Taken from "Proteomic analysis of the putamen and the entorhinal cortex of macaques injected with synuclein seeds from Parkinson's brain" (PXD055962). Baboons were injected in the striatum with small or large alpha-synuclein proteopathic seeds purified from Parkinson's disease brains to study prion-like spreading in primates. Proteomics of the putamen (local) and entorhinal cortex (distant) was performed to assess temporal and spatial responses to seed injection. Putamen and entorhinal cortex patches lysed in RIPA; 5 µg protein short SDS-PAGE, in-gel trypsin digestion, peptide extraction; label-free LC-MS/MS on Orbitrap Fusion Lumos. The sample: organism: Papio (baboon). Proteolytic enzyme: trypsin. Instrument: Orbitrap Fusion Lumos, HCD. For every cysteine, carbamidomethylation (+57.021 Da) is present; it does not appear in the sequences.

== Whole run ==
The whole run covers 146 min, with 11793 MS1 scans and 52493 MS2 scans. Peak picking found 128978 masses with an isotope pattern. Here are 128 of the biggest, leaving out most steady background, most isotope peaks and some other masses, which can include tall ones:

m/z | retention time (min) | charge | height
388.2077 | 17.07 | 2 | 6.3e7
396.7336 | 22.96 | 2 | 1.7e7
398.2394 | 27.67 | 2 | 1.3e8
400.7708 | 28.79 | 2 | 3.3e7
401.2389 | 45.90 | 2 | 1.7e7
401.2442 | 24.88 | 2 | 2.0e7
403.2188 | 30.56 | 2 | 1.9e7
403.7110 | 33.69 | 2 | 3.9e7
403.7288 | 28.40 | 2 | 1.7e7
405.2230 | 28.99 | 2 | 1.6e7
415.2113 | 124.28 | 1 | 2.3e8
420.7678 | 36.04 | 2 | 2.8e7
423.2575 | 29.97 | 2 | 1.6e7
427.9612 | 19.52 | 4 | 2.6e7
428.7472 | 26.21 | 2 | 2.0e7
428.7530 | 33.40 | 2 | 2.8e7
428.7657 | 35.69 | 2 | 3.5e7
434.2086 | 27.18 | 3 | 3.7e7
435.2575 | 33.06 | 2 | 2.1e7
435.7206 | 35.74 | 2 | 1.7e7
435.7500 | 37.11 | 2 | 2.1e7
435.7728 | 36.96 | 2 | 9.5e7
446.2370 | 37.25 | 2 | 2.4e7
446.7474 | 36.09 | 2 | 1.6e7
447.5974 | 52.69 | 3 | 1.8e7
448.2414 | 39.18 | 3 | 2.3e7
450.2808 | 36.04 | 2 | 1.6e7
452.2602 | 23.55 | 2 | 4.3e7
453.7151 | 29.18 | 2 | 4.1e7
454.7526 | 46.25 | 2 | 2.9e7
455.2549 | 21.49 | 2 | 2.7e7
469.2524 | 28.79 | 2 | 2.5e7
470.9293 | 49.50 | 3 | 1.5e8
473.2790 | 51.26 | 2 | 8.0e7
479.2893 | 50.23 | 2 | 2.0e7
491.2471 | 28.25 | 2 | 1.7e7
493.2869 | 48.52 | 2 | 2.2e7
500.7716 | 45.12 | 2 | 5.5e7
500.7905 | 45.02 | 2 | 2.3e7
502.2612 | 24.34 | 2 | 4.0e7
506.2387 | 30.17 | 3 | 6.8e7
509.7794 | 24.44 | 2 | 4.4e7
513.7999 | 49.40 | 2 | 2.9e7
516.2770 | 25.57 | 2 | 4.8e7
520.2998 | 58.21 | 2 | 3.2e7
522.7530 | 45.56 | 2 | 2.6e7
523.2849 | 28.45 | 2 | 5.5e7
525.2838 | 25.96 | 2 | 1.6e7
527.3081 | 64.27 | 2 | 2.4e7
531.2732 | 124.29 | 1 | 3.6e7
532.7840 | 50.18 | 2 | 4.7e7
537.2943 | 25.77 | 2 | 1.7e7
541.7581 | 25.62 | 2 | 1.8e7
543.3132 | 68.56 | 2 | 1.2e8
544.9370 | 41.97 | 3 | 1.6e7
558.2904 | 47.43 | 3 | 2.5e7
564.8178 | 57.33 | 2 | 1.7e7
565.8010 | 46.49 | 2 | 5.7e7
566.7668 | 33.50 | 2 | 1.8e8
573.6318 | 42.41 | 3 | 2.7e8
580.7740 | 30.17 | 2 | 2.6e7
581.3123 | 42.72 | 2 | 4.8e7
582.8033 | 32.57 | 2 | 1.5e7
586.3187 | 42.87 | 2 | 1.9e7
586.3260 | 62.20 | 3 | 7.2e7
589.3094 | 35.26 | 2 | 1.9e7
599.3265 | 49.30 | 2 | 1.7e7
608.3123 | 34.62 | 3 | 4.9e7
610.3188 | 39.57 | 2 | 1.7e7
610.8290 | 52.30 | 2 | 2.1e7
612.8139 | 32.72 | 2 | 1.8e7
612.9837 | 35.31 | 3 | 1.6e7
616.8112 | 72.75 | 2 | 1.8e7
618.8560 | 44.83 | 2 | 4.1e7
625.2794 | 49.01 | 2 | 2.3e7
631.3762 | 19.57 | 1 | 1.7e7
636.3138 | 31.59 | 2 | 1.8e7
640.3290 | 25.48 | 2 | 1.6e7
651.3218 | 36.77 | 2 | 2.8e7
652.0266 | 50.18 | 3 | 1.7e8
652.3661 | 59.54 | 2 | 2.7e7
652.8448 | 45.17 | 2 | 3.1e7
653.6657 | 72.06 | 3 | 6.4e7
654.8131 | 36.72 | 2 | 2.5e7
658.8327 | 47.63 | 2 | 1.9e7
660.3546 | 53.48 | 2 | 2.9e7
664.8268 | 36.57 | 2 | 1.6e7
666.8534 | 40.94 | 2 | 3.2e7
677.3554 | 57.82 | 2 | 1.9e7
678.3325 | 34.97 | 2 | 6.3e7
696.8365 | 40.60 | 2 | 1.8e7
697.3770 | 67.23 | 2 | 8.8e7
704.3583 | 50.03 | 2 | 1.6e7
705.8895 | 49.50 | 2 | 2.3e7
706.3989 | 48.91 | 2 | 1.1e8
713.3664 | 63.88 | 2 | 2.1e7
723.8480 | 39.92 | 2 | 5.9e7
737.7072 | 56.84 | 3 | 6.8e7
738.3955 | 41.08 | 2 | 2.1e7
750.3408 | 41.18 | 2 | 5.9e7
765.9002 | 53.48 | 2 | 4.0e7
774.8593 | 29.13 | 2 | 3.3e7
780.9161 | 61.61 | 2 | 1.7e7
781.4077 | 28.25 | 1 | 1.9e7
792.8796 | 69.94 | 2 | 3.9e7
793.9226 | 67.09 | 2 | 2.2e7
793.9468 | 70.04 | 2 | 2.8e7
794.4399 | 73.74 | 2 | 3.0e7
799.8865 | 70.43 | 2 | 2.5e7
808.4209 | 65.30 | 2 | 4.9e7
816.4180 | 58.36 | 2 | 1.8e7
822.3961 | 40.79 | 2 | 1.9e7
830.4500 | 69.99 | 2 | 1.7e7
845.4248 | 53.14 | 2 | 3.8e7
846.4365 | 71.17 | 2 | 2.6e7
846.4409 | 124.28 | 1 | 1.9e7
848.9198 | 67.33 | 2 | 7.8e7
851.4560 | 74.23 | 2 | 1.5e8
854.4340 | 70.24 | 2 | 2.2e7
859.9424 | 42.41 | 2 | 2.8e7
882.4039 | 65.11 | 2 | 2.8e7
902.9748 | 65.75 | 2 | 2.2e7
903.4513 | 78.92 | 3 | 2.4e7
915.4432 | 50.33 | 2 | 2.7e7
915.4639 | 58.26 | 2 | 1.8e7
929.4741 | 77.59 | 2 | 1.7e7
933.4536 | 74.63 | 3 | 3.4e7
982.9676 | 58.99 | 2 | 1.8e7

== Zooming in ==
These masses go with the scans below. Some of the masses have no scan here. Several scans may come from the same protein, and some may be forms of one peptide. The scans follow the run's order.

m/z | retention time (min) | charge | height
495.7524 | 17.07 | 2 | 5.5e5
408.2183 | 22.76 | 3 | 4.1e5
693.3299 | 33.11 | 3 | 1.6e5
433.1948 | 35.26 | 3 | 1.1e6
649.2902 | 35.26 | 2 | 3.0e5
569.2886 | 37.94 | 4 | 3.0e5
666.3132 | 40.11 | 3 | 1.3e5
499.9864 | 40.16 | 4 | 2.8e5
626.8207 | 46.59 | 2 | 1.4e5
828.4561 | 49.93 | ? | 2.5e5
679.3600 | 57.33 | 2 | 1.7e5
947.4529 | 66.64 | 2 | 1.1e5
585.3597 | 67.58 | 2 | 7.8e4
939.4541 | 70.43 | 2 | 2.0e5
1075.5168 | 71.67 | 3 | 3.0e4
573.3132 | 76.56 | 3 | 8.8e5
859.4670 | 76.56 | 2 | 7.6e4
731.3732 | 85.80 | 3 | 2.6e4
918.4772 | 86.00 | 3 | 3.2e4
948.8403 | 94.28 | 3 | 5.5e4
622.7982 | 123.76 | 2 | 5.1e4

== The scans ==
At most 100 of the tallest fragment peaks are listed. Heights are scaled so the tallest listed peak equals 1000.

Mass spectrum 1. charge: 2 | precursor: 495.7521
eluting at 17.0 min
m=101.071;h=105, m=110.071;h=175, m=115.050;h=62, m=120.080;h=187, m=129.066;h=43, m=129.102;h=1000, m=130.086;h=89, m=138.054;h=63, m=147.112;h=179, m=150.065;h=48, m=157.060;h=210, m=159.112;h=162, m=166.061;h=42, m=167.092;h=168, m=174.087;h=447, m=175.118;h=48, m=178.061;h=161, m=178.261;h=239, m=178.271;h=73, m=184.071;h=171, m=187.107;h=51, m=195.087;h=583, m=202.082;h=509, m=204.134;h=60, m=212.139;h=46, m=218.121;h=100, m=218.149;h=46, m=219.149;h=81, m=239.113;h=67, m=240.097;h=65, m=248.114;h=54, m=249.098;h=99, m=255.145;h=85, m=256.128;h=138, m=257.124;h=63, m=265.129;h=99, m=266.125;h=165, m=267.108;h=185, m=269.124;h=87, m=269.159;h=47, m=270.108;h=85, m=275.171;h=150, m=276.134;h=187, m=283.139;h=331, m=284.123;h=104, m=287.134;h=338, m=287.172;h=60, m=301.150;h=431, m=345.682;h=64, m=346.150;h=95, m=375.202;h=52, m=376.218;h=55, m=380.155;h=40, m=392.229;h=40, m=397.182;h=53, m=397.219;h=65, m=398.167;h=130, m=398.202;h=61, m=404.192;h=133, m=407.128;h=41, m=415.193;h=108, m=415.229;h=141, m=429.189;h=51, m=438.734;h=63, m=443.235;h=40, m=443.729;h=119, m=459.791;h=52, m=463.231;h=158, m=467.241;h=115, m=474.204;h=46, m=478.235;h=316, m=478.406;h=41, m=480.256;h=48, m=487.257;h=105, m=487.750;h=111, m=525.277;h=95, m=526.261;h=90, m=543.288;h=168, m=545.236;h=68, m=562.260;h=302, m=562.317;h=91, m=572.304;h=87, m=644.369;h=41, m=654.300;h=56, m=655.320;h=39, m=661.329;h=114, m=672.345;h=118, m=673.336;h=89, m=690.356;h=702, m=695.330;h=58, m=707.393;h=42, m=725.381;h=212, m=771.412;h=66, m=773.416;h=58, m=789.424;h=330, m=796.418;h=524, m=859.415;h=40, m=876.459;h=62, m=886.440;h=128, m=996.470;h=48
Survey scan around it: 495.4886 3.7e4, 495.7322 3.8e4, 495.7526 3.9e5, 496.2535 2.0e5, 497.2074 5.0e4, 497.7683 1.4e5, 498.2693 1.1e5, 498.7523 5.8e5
Candidate peptides:
1) GHAYSVTGAK [high]
Source protein: Calpain-1 catalytic subunit (CAPN1, A0A096NCM9, Papio anubis)
Interpreted peaks: 110.071 = imm. H, 129.102 = y1-18, 130.086 = y1-17, 147.112 = y1, 167.092 = a2, 195.087 = b2, 218.149 = y2, 248.114 = b3-18, 266.125 = b3, 275.171 = y3, 376.218 = y4, 429.189 = b4, 467.241 = y9^2, 562.317 = y6, 725.381 = y7, 796.418 = y8

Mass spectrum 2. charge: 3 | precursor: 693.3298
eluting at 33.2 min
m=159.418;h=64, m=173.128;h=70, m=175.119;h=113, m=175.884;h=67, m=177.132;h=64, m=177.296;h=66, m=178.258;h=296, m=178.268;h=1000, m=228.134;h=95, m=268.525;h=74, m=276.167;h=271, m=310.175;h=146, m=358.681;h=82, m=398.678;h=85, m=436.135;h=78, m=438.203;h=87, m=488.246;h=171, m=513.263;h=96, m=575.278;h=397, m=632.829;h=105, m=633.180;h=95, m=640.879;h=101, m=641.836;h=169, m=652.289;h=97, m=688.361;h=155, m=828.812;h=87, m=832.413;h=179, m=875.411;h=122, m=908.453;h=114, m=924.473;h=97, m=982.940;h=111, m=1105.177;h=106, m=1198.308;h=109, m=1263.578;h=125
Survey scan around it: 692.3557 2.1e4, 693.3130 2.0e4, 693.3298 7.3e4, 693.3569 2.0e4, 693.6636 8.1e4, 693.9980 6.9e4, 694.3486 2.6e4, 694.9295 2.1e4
Candidate peptides:
1) LSQSVYHGASSEGSLSPDTR [high]
Source protein: Wiskott-Aldrich syndrome protein family member (WASF3, A0A096N954, Papio anubis)
Interpreted peaks: 173.128 = a2, 175.119 = y1, 276.167 = y2, 488.246 = y4, 575.278 = y5, 688.361 = y6, 832.413 = y8, 875.411 = y17^2, 982.940 = y19^2, 1263.578 = y13

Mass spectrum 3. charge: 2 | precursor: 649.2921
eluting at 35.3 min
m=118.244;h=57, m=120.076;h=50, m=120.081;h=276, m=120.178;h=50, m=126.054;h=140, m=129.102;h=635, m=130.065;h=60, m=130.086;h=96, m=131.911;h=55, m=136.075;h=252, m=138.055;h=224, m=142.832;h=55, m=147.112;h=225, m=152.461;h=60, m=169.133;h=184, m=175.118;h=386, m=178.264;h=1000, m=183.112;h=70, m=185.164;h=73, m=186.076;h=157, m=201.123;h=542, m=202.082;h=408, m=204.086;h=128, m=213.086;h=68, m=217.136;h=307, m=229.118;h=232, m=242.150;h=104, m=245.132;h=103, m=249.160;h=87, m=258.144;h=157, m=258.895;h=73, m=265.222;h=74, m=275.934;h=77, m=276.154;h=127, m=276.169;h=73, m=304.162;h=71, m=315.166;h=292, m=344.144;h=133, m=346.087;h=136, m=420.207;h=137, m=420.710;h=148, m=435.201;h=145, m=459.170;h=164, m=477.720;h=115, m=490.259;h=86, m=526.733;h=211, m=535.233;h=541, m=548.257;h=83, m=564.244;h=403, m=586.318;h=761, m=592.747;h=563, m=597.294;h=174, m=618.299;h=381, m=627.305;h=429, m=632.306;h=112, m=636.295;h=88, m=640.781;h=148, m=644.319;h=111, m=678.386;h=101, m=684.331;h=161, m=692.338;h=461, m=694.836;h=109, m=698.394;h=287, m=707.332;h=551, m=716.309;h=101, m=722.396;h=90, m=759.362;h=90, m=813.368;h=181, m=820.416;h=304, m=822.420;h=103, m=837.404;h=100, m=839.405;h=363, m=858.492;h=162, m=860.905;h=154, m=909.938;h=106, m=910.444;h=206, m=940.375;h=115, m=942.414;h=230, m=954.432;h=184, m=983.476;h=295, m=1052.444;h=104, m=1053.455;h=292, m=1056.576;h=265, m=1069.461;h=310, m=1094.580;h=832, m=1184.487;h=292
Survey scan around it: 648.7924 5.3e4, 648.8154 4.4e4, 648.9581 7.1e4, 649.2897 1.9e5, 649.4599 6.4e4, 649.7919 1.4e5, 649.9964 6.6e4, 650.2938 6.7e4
Candidate peptides:
1) LDDDFKEMER [high]
Source protein: SH3 domain containing GRB2 like 2, endophilin A1 (SH3GL2, A0A2I3MK86, Papio anubis)
Interpreted peaks: 120.081 = imm. F, 175.118 = y1, 201.123 = a2, 229.118 = b2, 304.162 = y2, 344.144 = b3, 346.087 = int DDD, 420.207 = y6^2, 420.710 = y6^2 isotope, 435.201 = y3, 459.170 = b4, 477.720 = y7^2, 535.233 = y8^2, 564.244 = y4, 592.747 = y9^2, 640.781 = p-17^2, 692.338 = y5, 839.405 = y6, 954.432 = y7, 1069.461 = y8, 1184.487 = y9
Apparently also in the isolation window: DIQEESTFSSR (2+, m/z 649.80): 597.294 = y5, 684.331 = y6, 813.368 = y7, 942.414 = y8

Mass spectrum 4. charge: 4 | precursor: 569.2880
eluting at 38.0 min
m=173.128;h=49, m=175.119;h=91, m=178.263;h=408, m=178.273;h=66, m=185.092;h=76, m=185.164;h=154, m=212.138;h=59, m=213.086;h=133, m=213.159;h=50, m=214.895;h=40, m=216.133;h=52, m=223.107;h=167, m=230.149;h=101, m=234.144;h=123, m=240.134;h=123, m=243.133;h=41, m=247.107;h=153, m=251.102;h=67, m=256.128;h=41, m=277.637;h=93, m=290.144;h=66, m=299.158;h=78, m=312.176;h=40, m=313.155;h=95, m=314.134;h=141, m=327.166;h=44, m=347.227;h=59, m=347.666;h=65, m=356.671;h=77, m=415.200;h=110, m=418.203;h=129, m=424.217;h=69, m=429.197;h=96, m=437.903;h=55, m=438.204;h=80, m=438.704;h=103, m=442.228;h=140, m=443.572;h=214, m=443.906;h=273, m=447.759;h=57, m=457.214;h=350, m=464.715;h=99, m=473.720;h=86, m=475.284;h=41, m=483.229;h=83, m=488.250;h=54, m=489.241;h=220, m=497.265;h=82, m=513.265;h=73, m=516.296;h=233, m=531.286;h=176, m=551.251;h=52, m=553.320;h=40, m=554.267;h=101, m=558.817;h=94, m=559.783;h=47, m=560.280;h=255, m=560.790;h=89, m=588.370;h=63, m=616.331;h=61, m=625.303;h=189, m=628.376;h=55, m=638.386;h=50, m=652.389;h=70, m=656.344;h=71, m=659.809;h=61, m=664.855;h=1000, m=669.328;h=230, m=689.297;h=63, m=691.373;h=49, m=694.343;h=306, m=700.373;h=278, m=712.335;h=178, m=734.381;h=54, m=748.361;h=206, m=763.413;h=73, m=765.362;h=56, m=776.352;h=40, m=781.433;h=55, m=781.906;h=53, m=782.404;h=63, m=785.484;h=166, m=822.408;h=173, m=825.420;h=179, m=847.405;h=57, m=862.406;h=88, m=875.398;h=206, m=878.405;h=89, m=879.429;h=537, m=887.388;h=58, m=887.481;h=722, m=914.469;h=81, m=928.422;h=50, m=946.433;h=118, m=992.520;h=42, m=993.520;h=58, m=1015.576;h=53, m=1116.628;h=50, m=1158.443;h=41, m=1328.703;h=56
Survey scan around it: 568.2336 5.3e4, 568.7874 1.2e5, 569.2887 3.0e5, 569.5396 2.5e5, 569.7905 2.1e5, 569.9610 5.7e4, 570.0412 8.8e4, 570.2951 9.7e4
Candidate peptides:
1) GRQDPASYAPDTKPSDLQLSK [high]
Source protein: Modulator of VRAC current 1 (MLC1, A0A2I3LZ86, Papio anubis)
Interpreted peaks: 185.092 = int PS, 212.138 = int TK-18, 213.086 = int DP, 216.133 = y2-18, 223.107 = int SY-28, 230.149 = int TK, 234.144 = y2, 251.102 = int SY, 256.128 = int PAS, 277.637 = b5^2, 313.155 = b6^2, 314.134 = int PDT, 347.227 = y3, 347.666 = b7-18^2, 356.671 = b7^2, 429.197 = b8-18^2, 438.204 = b8^2, 442.228 = int PDTK, 443.572 = y12^3, 443.906 = y12^3 isotope, 457.214 = b4, 464.715 = b9-18^2, 473.720 = b9^2, 475.284 = y4, 554.267 = b5, 558.817 = y10^2, 588.370 = y5, 616.331 = y11^2, 625.303 = b6, 656.344 = y12-17^2, 664.855 = y12^2, 691.373 = y13-18^2, 700.373 = y13^2, 712.335 = b7, 781.906 = y14^2, 782.404 = y14^2 isotope, 825.420 = y15^2, 847.405 = a8, 875.398 = b8, 887.481 = y8, 928.422 = b9-18, 946.433 = b9, 1015.576 = y9, 1116.628 = y10, 1328.703 = y12

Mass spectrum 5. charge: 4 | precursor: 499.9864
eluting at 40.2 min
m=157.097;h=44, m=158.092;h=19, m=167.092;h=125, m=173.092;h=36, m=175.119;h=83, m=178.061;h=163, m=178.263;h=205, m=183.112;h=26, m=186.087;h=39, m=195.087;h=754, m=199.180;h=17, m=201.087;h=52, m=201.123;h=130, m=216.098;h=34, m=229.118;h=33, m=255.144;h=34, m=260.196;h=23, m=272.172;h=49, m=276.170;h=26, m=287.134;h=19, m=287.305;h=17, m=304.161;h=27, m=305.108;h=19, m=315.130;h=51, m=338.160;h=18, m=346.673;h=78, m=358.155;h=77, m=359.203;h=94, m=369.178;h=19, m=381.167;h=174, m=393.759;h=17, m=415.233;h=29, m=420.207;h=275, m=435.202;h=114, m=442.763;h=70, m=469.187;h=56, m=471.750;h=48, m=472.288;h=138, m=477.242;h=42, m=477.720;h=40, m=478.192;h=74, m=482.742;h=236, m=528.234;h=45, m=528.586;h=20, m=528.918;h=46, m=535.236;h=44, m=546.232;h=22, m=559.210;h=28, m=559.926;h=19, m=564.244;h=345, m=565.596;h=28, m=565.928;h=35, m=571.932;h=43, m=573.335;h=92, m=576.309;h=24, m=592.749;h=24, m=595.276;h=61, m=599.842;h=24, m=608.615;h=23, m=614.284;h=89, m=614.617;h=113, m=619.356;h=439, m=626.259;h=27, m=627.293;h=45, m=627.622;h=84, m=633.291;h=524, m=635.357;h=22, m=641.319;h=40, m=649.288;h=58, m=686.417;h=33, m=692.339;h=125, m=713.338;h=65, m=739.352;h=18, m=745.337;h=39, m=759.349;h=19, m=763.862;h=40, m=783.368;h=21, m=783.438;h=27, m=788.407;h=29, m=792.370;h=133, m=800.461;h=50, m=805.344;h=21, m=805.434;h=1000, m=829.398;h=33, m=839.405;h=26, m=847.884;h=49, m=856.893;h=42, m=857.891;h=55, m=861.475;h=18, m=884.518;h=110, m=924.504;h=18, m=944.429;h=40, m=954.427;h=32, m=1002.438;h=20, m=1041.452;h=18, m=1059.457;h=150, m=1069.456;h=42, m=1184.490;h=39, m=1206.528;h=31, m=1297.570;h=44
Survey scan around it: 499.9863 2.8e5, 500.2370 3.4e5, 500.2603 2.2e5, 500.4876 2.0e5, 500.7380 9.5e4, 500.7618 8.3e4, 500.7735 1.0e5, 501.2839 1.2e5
Against scan 3, the neutral mass is about 699.35 Da heavier. Shared peaks include scan 3's y6, y6^2, y7, y7^2, y8, y8^2, y9 and y9^2.
Candidate peptides:
1) VGGAEGTKLDDDFKEMER [high]
Source protein: SH3 domain containing GRB2 like 2, endophilin A1 (SH3GL2, A0A2I3MK86, Papio anubis)
Interpreted peaks: 157.097 = b2, 158.092 = y1-17, 175.119 = y1, 186.087 = int GGA, 287.134 = y2-17, 304.161 = y2, 315.130 = int GGAE, 338.160 = y5-17^2, 346.673 = y5^2, 420.207 = y6^2, 435.202 = y3, 477.720 = y7^2, 528.586 = y13^3, 535.236 = y8^2, 546.232 = y4-18, 564.244 = y4, 592.749 = y9^2, 595.276 = y15^3, 614.284 = y16^3, 614.617 = y16^3 isotope, 633.291 = y17^3, 649.288 = y10^2, 692.339 = y5, 713.338 = y11^2, 763.862 = y12^2, 783.368 = y13-18^2, 792.370 = y13^2, 839.405 = y6, 847.884 = y14-18^2, 856.893 = y14^2, 954.427 = y7, 1069.456 = y8, 1184.490 = y9, 1297.570 = y10
Apparently also in the isolation window: GHWFLSPR (2+, m/z 500.26): 195.087 = b2, 272.172 = y2, 359.203 = y3, 381.167 = b3, 472.288 = y4, 528.234 = b4, 619.356 = y5, 641.319 = b5, 805.434 = y6

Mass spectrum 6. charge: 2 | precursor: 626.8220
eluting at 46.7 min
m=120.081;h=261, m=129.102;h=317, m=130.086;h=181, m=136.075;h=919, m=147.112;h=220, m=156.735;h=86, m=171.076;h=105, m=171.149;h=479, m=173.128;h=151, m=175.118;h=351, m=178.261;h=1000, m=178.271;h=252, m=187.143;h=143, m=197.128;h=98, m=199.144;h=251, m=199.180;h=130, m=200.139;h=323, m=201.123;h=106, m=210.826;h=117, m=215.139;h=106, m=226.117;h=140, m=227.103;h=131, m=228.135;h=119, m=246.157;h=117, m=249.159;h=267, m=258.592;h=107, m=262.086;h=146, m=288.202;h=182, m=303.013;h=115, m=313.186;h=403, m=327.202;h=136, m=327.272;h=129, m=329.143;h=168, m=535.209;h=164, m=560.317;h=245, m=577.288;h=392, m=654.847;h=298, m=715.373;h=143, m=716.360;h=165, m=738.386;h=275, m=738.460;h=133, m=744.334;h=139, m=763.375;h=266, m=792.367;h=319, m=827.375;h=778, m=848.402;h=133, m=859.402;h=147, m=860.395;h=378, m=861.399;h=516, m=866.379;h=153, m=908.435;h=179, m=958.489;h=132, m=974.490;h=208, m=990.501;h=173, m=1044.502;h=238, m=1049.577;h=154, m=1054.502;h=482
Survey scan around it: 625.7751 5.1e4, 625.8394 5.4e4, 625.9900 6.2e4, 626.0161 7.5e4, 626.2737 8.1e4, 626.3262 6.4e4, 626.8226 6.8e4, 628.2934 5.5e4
Candidate peptides:
1) VVNISSM[Oxidation]MSLR [low]
2) VVNISSMM[Oxidation]SLR [low]
Source protein: Carbonyl reductase [NADPH] 1 (CBR1, A0A8I5MZG4, Papio anubis)
Interpreted peaks, taking the likeliest candidate: 171.149 = a2, 175.118 = y1, 199.144 = b2, 288.202 = y2, 313.186 = b3, 327.202 = int VNI, 577.288 = y10^2, 763.375 = y7-64, 827.375 = y7, 860.395 = b8-18, 990.501 = y9-64, 1054.502 = y9

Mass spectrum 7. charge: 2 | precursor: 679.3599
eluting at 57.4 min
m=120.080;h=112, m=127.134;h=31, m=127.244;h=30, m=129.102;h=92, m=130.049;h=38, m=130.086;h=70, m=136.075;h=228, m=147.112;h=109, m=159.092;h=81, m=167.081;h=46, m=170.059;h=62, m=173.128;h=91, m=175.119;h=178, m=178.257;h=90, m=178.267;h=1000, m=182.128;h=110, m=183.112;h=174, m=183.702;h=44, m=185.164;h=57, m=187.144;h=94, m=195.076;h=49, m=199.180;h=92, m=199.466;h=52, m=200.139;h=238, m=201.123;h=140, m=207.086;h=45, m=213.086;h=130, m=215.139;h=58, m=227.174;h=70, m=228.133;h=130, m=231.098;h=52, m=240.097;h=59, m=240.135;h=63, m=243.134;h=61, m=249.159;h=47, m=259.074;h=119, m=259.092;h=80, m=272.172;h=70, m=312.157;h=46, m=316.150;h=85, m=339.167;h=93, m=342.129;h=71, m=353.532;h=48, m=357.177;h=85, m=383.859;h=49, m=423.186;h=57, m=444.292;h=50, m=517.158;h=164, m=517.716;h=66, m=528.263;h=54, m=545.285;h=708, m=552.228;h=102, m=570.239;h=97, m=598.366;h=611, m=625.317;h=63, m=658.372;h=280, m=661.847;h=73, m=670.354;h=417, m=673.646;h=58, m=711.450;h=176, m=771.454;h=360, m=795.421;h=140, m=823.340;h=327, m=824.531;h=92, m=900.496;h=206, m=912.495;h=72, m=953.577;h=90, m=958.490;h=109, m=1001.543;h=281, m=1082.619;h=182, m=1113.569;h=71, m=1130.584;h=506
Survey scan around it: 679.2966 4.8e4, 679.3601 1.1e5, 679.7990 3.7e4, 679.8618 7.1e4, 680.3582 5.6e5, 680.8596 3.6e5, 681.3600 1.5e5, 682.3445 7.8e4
Candidate peptides:
1) QVETELLPCLR [high]
Source protein: Aldo-keto reductase family 7 member A2 (AKR7A2, A0A2I3MZM8, Papio anubis)
Interpreted peaks: 175.119 = y1, 200.139 = a2, 228.133 = b2, 339.167 = b3-18, 357.177 = b3, 528.263 = y4-17, 545.285 = y4, 570.239 = b5-17, 658.372 = y5, 670.354 = p-18^2, 771.454 = y6, 795.421 = b7-18, 900.496 = y7, 1001.543 = y8, 1130.584 = y9

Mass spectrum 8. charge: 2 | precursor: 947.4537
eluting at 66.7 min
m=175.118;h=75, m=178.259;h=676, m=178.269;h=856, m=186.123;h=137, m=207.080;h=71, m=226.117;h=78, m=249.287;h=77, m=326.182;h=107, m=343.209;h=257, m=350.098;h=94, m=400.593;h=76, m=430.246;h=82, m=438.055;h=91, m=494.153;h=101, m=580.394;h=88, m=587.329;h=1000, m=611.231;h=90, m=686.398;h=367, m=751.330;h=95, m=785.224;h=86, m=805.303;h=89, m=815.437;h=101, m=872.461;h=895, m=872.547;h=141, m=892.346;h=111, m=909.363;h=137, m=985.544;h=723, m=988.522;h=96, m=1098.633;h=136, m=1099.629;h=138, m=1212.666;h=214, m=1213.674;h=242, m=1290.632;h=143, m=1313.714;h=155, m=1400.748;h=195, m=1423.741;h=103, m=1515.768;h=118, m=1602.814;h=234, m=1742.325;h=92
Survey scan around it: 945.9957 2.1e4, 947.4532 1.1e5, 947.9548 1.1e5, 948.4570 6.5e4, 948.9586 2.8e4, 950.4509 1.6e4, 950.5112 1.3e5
Candidate peptides:
1) GSM[Oxidation]SDSTNILGEVPFPAR [high]
Source protein: Modulator of VRAC current 1 (MLC1, A0A2I3LZ86, Papio anubis)
Interpreted peaks: 175.118 = y1, 326.182 = y3-17, 343.209 = y3, 350.098 = int M[Oxidation]SD, 494.153 = b5, 587.329 = y5, 686.398 = y6, 815.437 = y7, 872.461 = y8, 892.346 = b9-17, 909.363 = b9, 985.544 = y9, 1098.633 = y10, 1099.629 = y10 isotope, 1212.666 = y11, 1213.674 = y11 isotope, 1313.714 = y12, 1400.748 = y13, 1515.768 = y14, 1602.814 = y15

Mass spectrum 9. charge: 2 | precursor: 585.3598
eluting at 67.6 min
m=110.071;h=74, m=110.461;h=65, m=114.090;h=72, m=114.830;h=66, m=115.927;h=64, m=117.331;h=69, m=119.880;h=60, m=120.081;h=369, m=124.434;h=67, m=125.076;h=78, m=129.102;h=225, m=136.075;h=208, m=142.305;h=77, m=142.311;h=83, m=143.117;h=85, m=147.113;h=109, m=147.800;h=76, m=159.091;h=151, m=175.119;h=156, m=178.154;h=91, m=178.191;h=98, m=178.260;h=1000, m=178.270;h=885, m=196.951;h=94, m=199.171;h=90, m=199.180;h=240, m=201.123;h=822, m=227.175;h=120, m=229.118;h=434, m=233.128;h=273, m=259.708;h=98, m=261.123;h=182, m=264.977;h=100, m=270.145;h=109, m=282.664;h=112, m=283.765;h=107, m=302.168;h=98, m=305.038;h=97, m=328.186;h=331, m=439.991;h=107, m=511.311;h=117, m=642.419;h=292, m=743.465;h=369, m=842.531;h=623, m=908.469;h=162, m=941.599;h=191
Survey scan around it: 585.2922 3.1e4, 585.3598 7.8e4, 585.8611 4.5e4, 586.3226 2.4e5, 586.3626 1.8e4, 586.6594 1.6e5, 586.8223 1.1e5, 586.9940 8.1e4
Candidate peptides:
1) DLVVTPATILK [high]
Source protein: Branched-chain-amino-acid aminotransferase (BCAT1, A0A2I3LTP3, Papio anubis)
Interpreted peaks: 129.102 = y1-18, 147.113 = y1, 201.123 = a2, 229.118 = b2, 270.145 = int TPA, 328.186 = b3, 642.419 = y6, 743.465 = y7, 842.531 = y8, 941.599 = y9

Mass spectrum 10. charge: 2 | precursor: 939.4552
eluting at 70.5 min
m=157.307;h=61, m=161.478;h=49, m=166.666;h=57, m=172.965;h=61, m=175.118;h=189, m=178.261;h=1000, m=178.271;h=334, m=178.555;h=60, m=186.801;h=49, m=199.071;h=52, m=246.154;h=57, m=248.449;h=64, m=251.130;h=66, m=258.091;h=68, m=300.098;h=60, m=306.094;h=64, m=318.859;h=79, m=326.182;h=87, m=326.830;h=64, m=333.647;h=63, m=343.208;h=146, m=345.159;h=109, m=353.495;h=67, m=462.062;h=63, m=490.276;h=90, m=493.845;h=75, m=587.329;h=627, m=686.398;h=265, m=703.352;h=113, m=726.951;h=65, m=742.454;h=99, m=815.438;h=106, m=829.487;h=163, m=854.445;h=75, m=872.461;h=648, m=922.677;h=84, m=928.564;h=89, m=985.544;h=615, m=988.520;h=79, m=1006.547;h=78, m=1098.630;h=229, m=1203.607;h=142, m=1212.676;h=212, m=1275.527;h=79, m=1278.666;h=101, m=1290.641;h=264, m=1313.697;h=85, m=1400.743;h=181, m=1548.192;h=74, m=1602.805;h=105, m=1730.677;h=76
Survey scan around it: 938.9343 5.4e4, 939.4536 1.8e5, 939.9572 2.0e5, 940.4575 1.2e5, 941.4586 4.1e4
Relative to scan 8, the neutral mass is about 16.00 Da lighter. The peaks in common include scan 8's y6, y7, y8, y9, y10, y11, y13 and y15.
Candidate peptides:
1) GSMSDSTNILGEVPFPAR [high]
Source protein: Modulator of VRAC current 1 (MLC1, A0A2I3LZ86, Papio anubis)
Interpreted peaks: 175.118 = y1, 246.154 = y2, 258.091 = b3-18, 326.182 = y3-17, 343.208 = y3, 490.276 = y4, 587.329 = y5, 686.398 = y6, 815.438 = y7, 854.445 = y8-18, 872.461 = y8, 985.544 = y9, 1098.630 = y10, 1212.676 = y11, 1400.743 = y13, 1602.805 = y15

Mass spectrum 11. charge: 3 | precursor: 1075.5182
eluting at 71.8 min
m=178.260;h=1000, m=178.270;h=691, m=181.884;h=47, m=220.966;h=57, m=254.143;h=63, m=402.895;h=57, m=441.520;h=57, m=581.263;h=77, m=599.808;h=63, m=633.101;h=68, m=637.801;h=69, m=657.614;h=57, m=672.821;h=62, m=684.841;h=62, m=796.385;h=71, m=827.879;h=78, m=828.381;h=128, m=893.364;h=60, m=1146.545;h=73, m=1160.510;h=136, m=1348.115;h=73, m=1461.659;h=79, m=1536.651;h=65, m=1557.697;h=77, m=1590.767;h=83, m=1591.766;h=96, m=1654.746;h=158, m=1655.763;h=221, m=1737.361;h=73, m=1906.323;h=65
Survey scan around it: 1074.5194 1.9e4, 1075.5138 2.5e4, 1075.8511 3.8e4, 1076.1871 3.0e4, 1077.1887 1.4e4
Candidate peptides:
1) SPEEGAETPVYLALLPPDAEGPHGQFVM[Oxidation]EK [low]
Source protein: Carbonyl reductase [NADPH] 1 (CBR1, A0A8I5MZG4, Papio anubis), if the peptide is right
Interpreted peaks: 637.801 = y11^2, 827.879 = y15^2, 828.381 = y15^2 isotope, 1160.510 = b11, 1557.697 = y14, 1654.746 = y15, 1655.763 = y15 isotope

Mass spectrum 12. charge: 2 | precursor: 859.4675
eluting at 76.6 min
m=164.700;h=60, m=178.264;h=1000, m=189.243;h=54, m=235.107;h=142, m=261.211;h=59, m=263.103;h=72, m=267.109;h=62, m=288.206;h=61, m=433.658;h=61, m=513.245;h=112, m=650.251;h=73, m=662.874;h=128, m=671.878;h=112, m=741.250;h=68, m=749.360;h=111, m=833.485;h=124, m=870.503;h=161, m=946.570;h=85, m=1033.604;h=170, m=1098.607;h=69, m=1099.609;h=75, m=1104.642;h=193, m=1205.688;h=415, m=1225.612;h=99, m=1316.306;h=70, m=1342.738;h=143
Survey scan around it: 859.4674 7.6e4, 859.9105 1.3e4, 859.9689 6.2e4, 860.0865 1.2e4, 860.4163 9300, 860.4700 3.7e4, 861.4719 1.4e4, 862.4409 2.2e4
Candidate peptides:
1) DFIHTASISFLTPLR [high]
Source protein: Endophilin-B2 (SH3GLB2, A0A2I3MLD9, Papio anubis)
Interpreted peaks: 235.107 = a2, 263.103 = b2, 288.206 = y2, 513.245 = b4, 662.874 = y12-18^2, 671.878 = y12^2, 833.485 = y7, 946.570 = y8, 1033.604 = y9, 1104.642 = y10, 1205.688 = y11, 1342.738 = y12

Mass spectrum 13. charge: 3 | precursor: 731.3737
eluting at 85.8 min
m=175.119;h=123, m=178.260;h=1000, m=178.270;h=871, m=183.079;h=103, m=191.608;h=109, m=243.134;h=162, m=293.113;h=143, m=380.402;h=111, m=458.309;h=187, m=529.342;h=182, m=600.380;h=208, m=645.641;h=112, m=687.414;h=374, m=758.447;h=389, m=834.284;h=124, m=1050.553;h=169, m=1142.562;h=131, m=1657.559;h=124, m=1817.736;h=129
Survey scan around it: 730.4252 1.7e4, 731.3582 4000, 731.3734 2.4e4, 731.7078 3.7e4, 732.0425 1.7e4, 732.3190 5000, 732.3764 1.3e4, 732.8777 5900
Candidate peptides:
1) LEDSDVQLLEYEASAAGLIR [fairly high]
Source protein: Dipeptidyl peptidase 3 (A0A2I3MSQ1, Papio anubis)
Interpreted peaks: 175.119 = y1, 243.134 = b2, 293.113 = int EY, 458.309 = y4, 529.342 = y5, 600.380 = y6, 687.414 = y7, 758.447 = y8, 1050.553 = y10, 1142.562 = b10

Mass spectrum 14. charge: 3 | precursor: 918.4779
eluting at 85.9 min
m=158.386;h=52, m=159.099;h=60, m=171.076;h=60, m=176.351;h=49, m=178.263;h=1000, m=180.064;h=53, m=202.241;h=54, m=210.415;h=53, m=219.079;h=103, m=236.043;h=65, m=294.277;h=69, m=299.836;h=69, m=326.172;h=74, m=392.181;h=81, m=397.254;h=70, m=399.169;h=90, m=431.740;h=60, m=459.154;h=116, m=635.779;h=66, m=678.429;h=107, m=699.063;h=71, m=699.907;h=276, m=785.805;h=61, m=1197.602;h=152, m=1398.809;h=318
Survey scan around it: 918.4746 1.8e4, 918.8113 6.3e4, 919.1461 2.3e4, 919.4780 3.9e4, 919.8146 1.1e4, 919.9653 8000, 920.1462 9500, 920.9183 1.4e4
Candidate peptides:
1) DMETIGFAVYEVPPELVGQPALHLK [low]
Source protein: Calpain-1 catalytic subunit (CAPN1, A0A096NCM9, Papio anubis), if the peptide is right
Interpreted peaks: 219.079 = a2, 326.172 = int EVP, 392.181 = int VYE, 397.254 = y3, 459.154 = b4-18, 678.429 = y6, 699.907 = y13^2, 1398.809 = y13

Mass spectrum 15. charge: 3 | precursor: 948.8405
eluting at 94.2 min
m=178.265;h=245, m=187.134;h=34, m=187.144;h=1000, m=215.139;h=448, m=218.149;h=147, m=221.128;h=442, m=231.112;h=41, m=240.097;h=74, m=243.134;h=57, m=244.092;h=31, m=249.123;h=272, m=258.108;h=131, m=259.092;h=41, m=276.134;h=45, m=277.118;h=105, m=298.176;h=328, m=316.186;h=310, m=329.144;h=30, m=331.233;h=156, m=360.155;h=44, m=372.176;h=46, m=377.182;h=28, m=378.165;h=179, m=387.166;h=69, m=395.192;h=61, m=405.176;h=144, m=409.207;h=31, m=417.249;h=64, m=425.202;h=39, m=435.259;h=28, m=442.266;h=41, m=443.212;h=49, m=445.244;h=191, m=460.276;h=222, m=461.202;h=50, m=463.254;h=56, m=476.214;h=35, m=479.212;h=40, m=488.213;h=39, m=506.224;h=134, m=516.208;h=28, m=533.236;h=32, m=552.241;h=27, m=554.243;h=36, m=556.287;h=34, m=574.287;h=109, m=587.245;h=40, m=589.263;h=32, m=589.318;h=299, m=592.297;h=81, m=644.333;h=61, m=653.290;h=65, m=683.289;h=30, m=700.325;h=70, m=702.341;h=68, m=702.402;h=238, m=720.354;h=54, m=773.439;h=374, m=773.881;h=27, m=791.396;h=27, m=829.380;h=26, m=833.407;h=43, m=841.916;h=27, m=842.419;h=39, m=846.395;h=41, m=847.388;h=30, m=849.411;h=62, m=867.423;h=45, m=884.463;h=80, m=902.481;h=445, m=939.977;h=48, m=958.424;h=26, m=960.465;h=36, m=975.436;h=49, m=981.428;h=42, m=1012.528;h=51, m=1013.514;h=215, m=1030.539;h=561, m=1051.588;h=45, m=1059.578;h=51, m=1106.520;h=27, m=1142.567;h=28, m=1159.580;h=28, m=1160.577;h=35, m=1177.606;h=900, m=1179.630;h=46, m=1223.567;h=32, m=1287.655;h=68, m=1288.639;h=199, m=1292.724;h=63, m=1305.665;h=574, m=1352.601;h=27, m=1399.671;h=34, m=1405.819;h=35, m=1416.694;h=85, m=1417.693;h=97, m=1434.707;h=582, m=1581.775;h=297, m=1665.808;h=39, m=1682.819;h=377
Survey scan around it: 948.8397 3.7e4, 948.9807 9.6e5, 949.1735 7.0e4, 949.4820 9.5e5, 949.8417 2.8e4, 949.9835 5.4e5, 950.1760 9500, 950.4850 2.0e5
Candidate peptides:
1) LEDQLQGGQLEEVILQAEHELILAR [fairly high]
Source protein: NADH dehydrogenase [ubiquinone] 1 alpha subcomplex subunit 5 (NDUFA5, A0A2I3M9F1, Papio anubis)
Interpreted peaks: 215.139 = a2, 243.134 = b2, 417.249 = y7-18^2, 1051.588 = y9, 1059.578 = y19^2, 1179.630 = y10, 1292.724 = y11, 1405.819 = y12

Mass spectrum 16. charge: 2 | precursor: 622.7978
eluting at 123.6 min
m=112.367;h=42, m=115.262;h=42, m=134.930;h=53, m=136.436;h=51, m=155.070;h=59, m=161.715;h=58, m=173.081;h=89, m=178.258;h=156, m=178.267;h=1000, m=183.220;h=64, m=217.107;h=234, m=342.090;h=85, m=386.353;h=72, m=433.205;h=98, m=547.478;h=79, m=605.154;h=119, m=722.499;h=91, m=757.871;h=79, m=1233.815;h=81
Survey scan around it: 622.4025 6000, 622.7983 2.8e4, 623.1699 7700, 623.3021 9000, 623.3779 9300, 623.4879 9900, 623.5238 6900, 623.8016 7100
Candidate peptides:
1) TFHVETPEER [low]
Source protein: non-specific serine/threonine protein kinase (AKT1, A0A8I5N6K5, Papio anubis), if the peptide is right
Interpreted peaks: 433.205 = y3

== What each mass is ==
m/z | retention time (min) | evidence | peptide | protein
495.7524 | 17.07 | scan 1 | GHAYSVTGAK | CAPN1
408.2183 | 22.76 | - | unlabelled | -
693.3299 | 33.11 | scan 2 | LSQSVYHGASSEGSLSPDTR | WASF3
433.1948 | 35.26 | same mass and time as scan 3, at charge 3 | LDDDFKEMER | SH3GL2
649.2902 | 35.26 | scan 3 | LDDDFKEMER | SH3GL2
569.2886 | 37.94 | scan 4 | GRQDPASYAPDTKPSDLQLSK | MLC1
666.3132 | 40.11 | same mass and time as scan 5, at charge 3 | VGGAEGTKLDDDFKEMER | SH3GL2
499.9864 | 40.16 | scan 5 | VGGAEGTKLDDDFKEMER | SH3GL2
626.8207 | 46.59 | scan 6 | VVNISSM[Oxidation]MSLR (site uncertain) | CBR1
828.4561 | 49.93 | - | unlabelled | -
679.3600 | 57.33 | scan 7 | QVETELLPCLR | AKR7A2
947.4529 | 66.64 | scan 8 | GSM[Oxidation]SDSTNILGEVPFPAR | MLC1
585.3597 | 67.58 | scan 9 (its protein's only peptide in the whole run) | DLVVTPATILK | BCAT1 (rests on one peptide)
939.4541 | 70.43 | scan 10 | GSMSDSTNILGEVPFPAR | MLC1
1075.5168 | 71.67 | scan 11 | SPEEGAETPVYLALLPPDAEGPHGQFVM[Oxidation]EK (uncertain) | CBR1, if the peptide is right
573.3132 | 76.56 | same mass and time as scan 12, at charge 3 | DFIHTASISFLTPLR | SH3GLB2
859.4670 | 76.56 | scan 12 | DFIHTASISFLTPLR | SH3GLB2
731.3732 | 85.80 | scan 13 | LEDSDVQLLEYEASAAGLIR | Dipeptidyl peptidase 3 (A0A2I3MSQ1)
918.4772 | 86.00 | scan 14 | DMETIGFAVYEVPPELVGQPALHLK (uncertain) | CAPN1, if the peptide is right
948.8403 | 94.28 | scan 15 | LEDQLQGGQLEEVILQAEHELILAR | NDUFA5
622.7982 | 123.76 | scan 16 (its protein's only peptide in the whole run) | TFHVETPEER (uncertain) | AKT1, if the peptide is right (rests on one peptide)

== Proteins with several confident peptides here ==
- Scans 3 and 5: 2 peptides of SH3 domain containing GRB2 like 2, endophilin A1 (SH3GL2, A0A2I3MK86, Papio anubis). These scans cover residues 22-39 of its 353 residues.
- Scans 4, 8 and 10: 2 peptides of Modulator of VRAC current 1 (MLC1, A0A2I3LZ86, Papio anubis). These scans cover residues 21-41 and 176-193 of its 352 residues.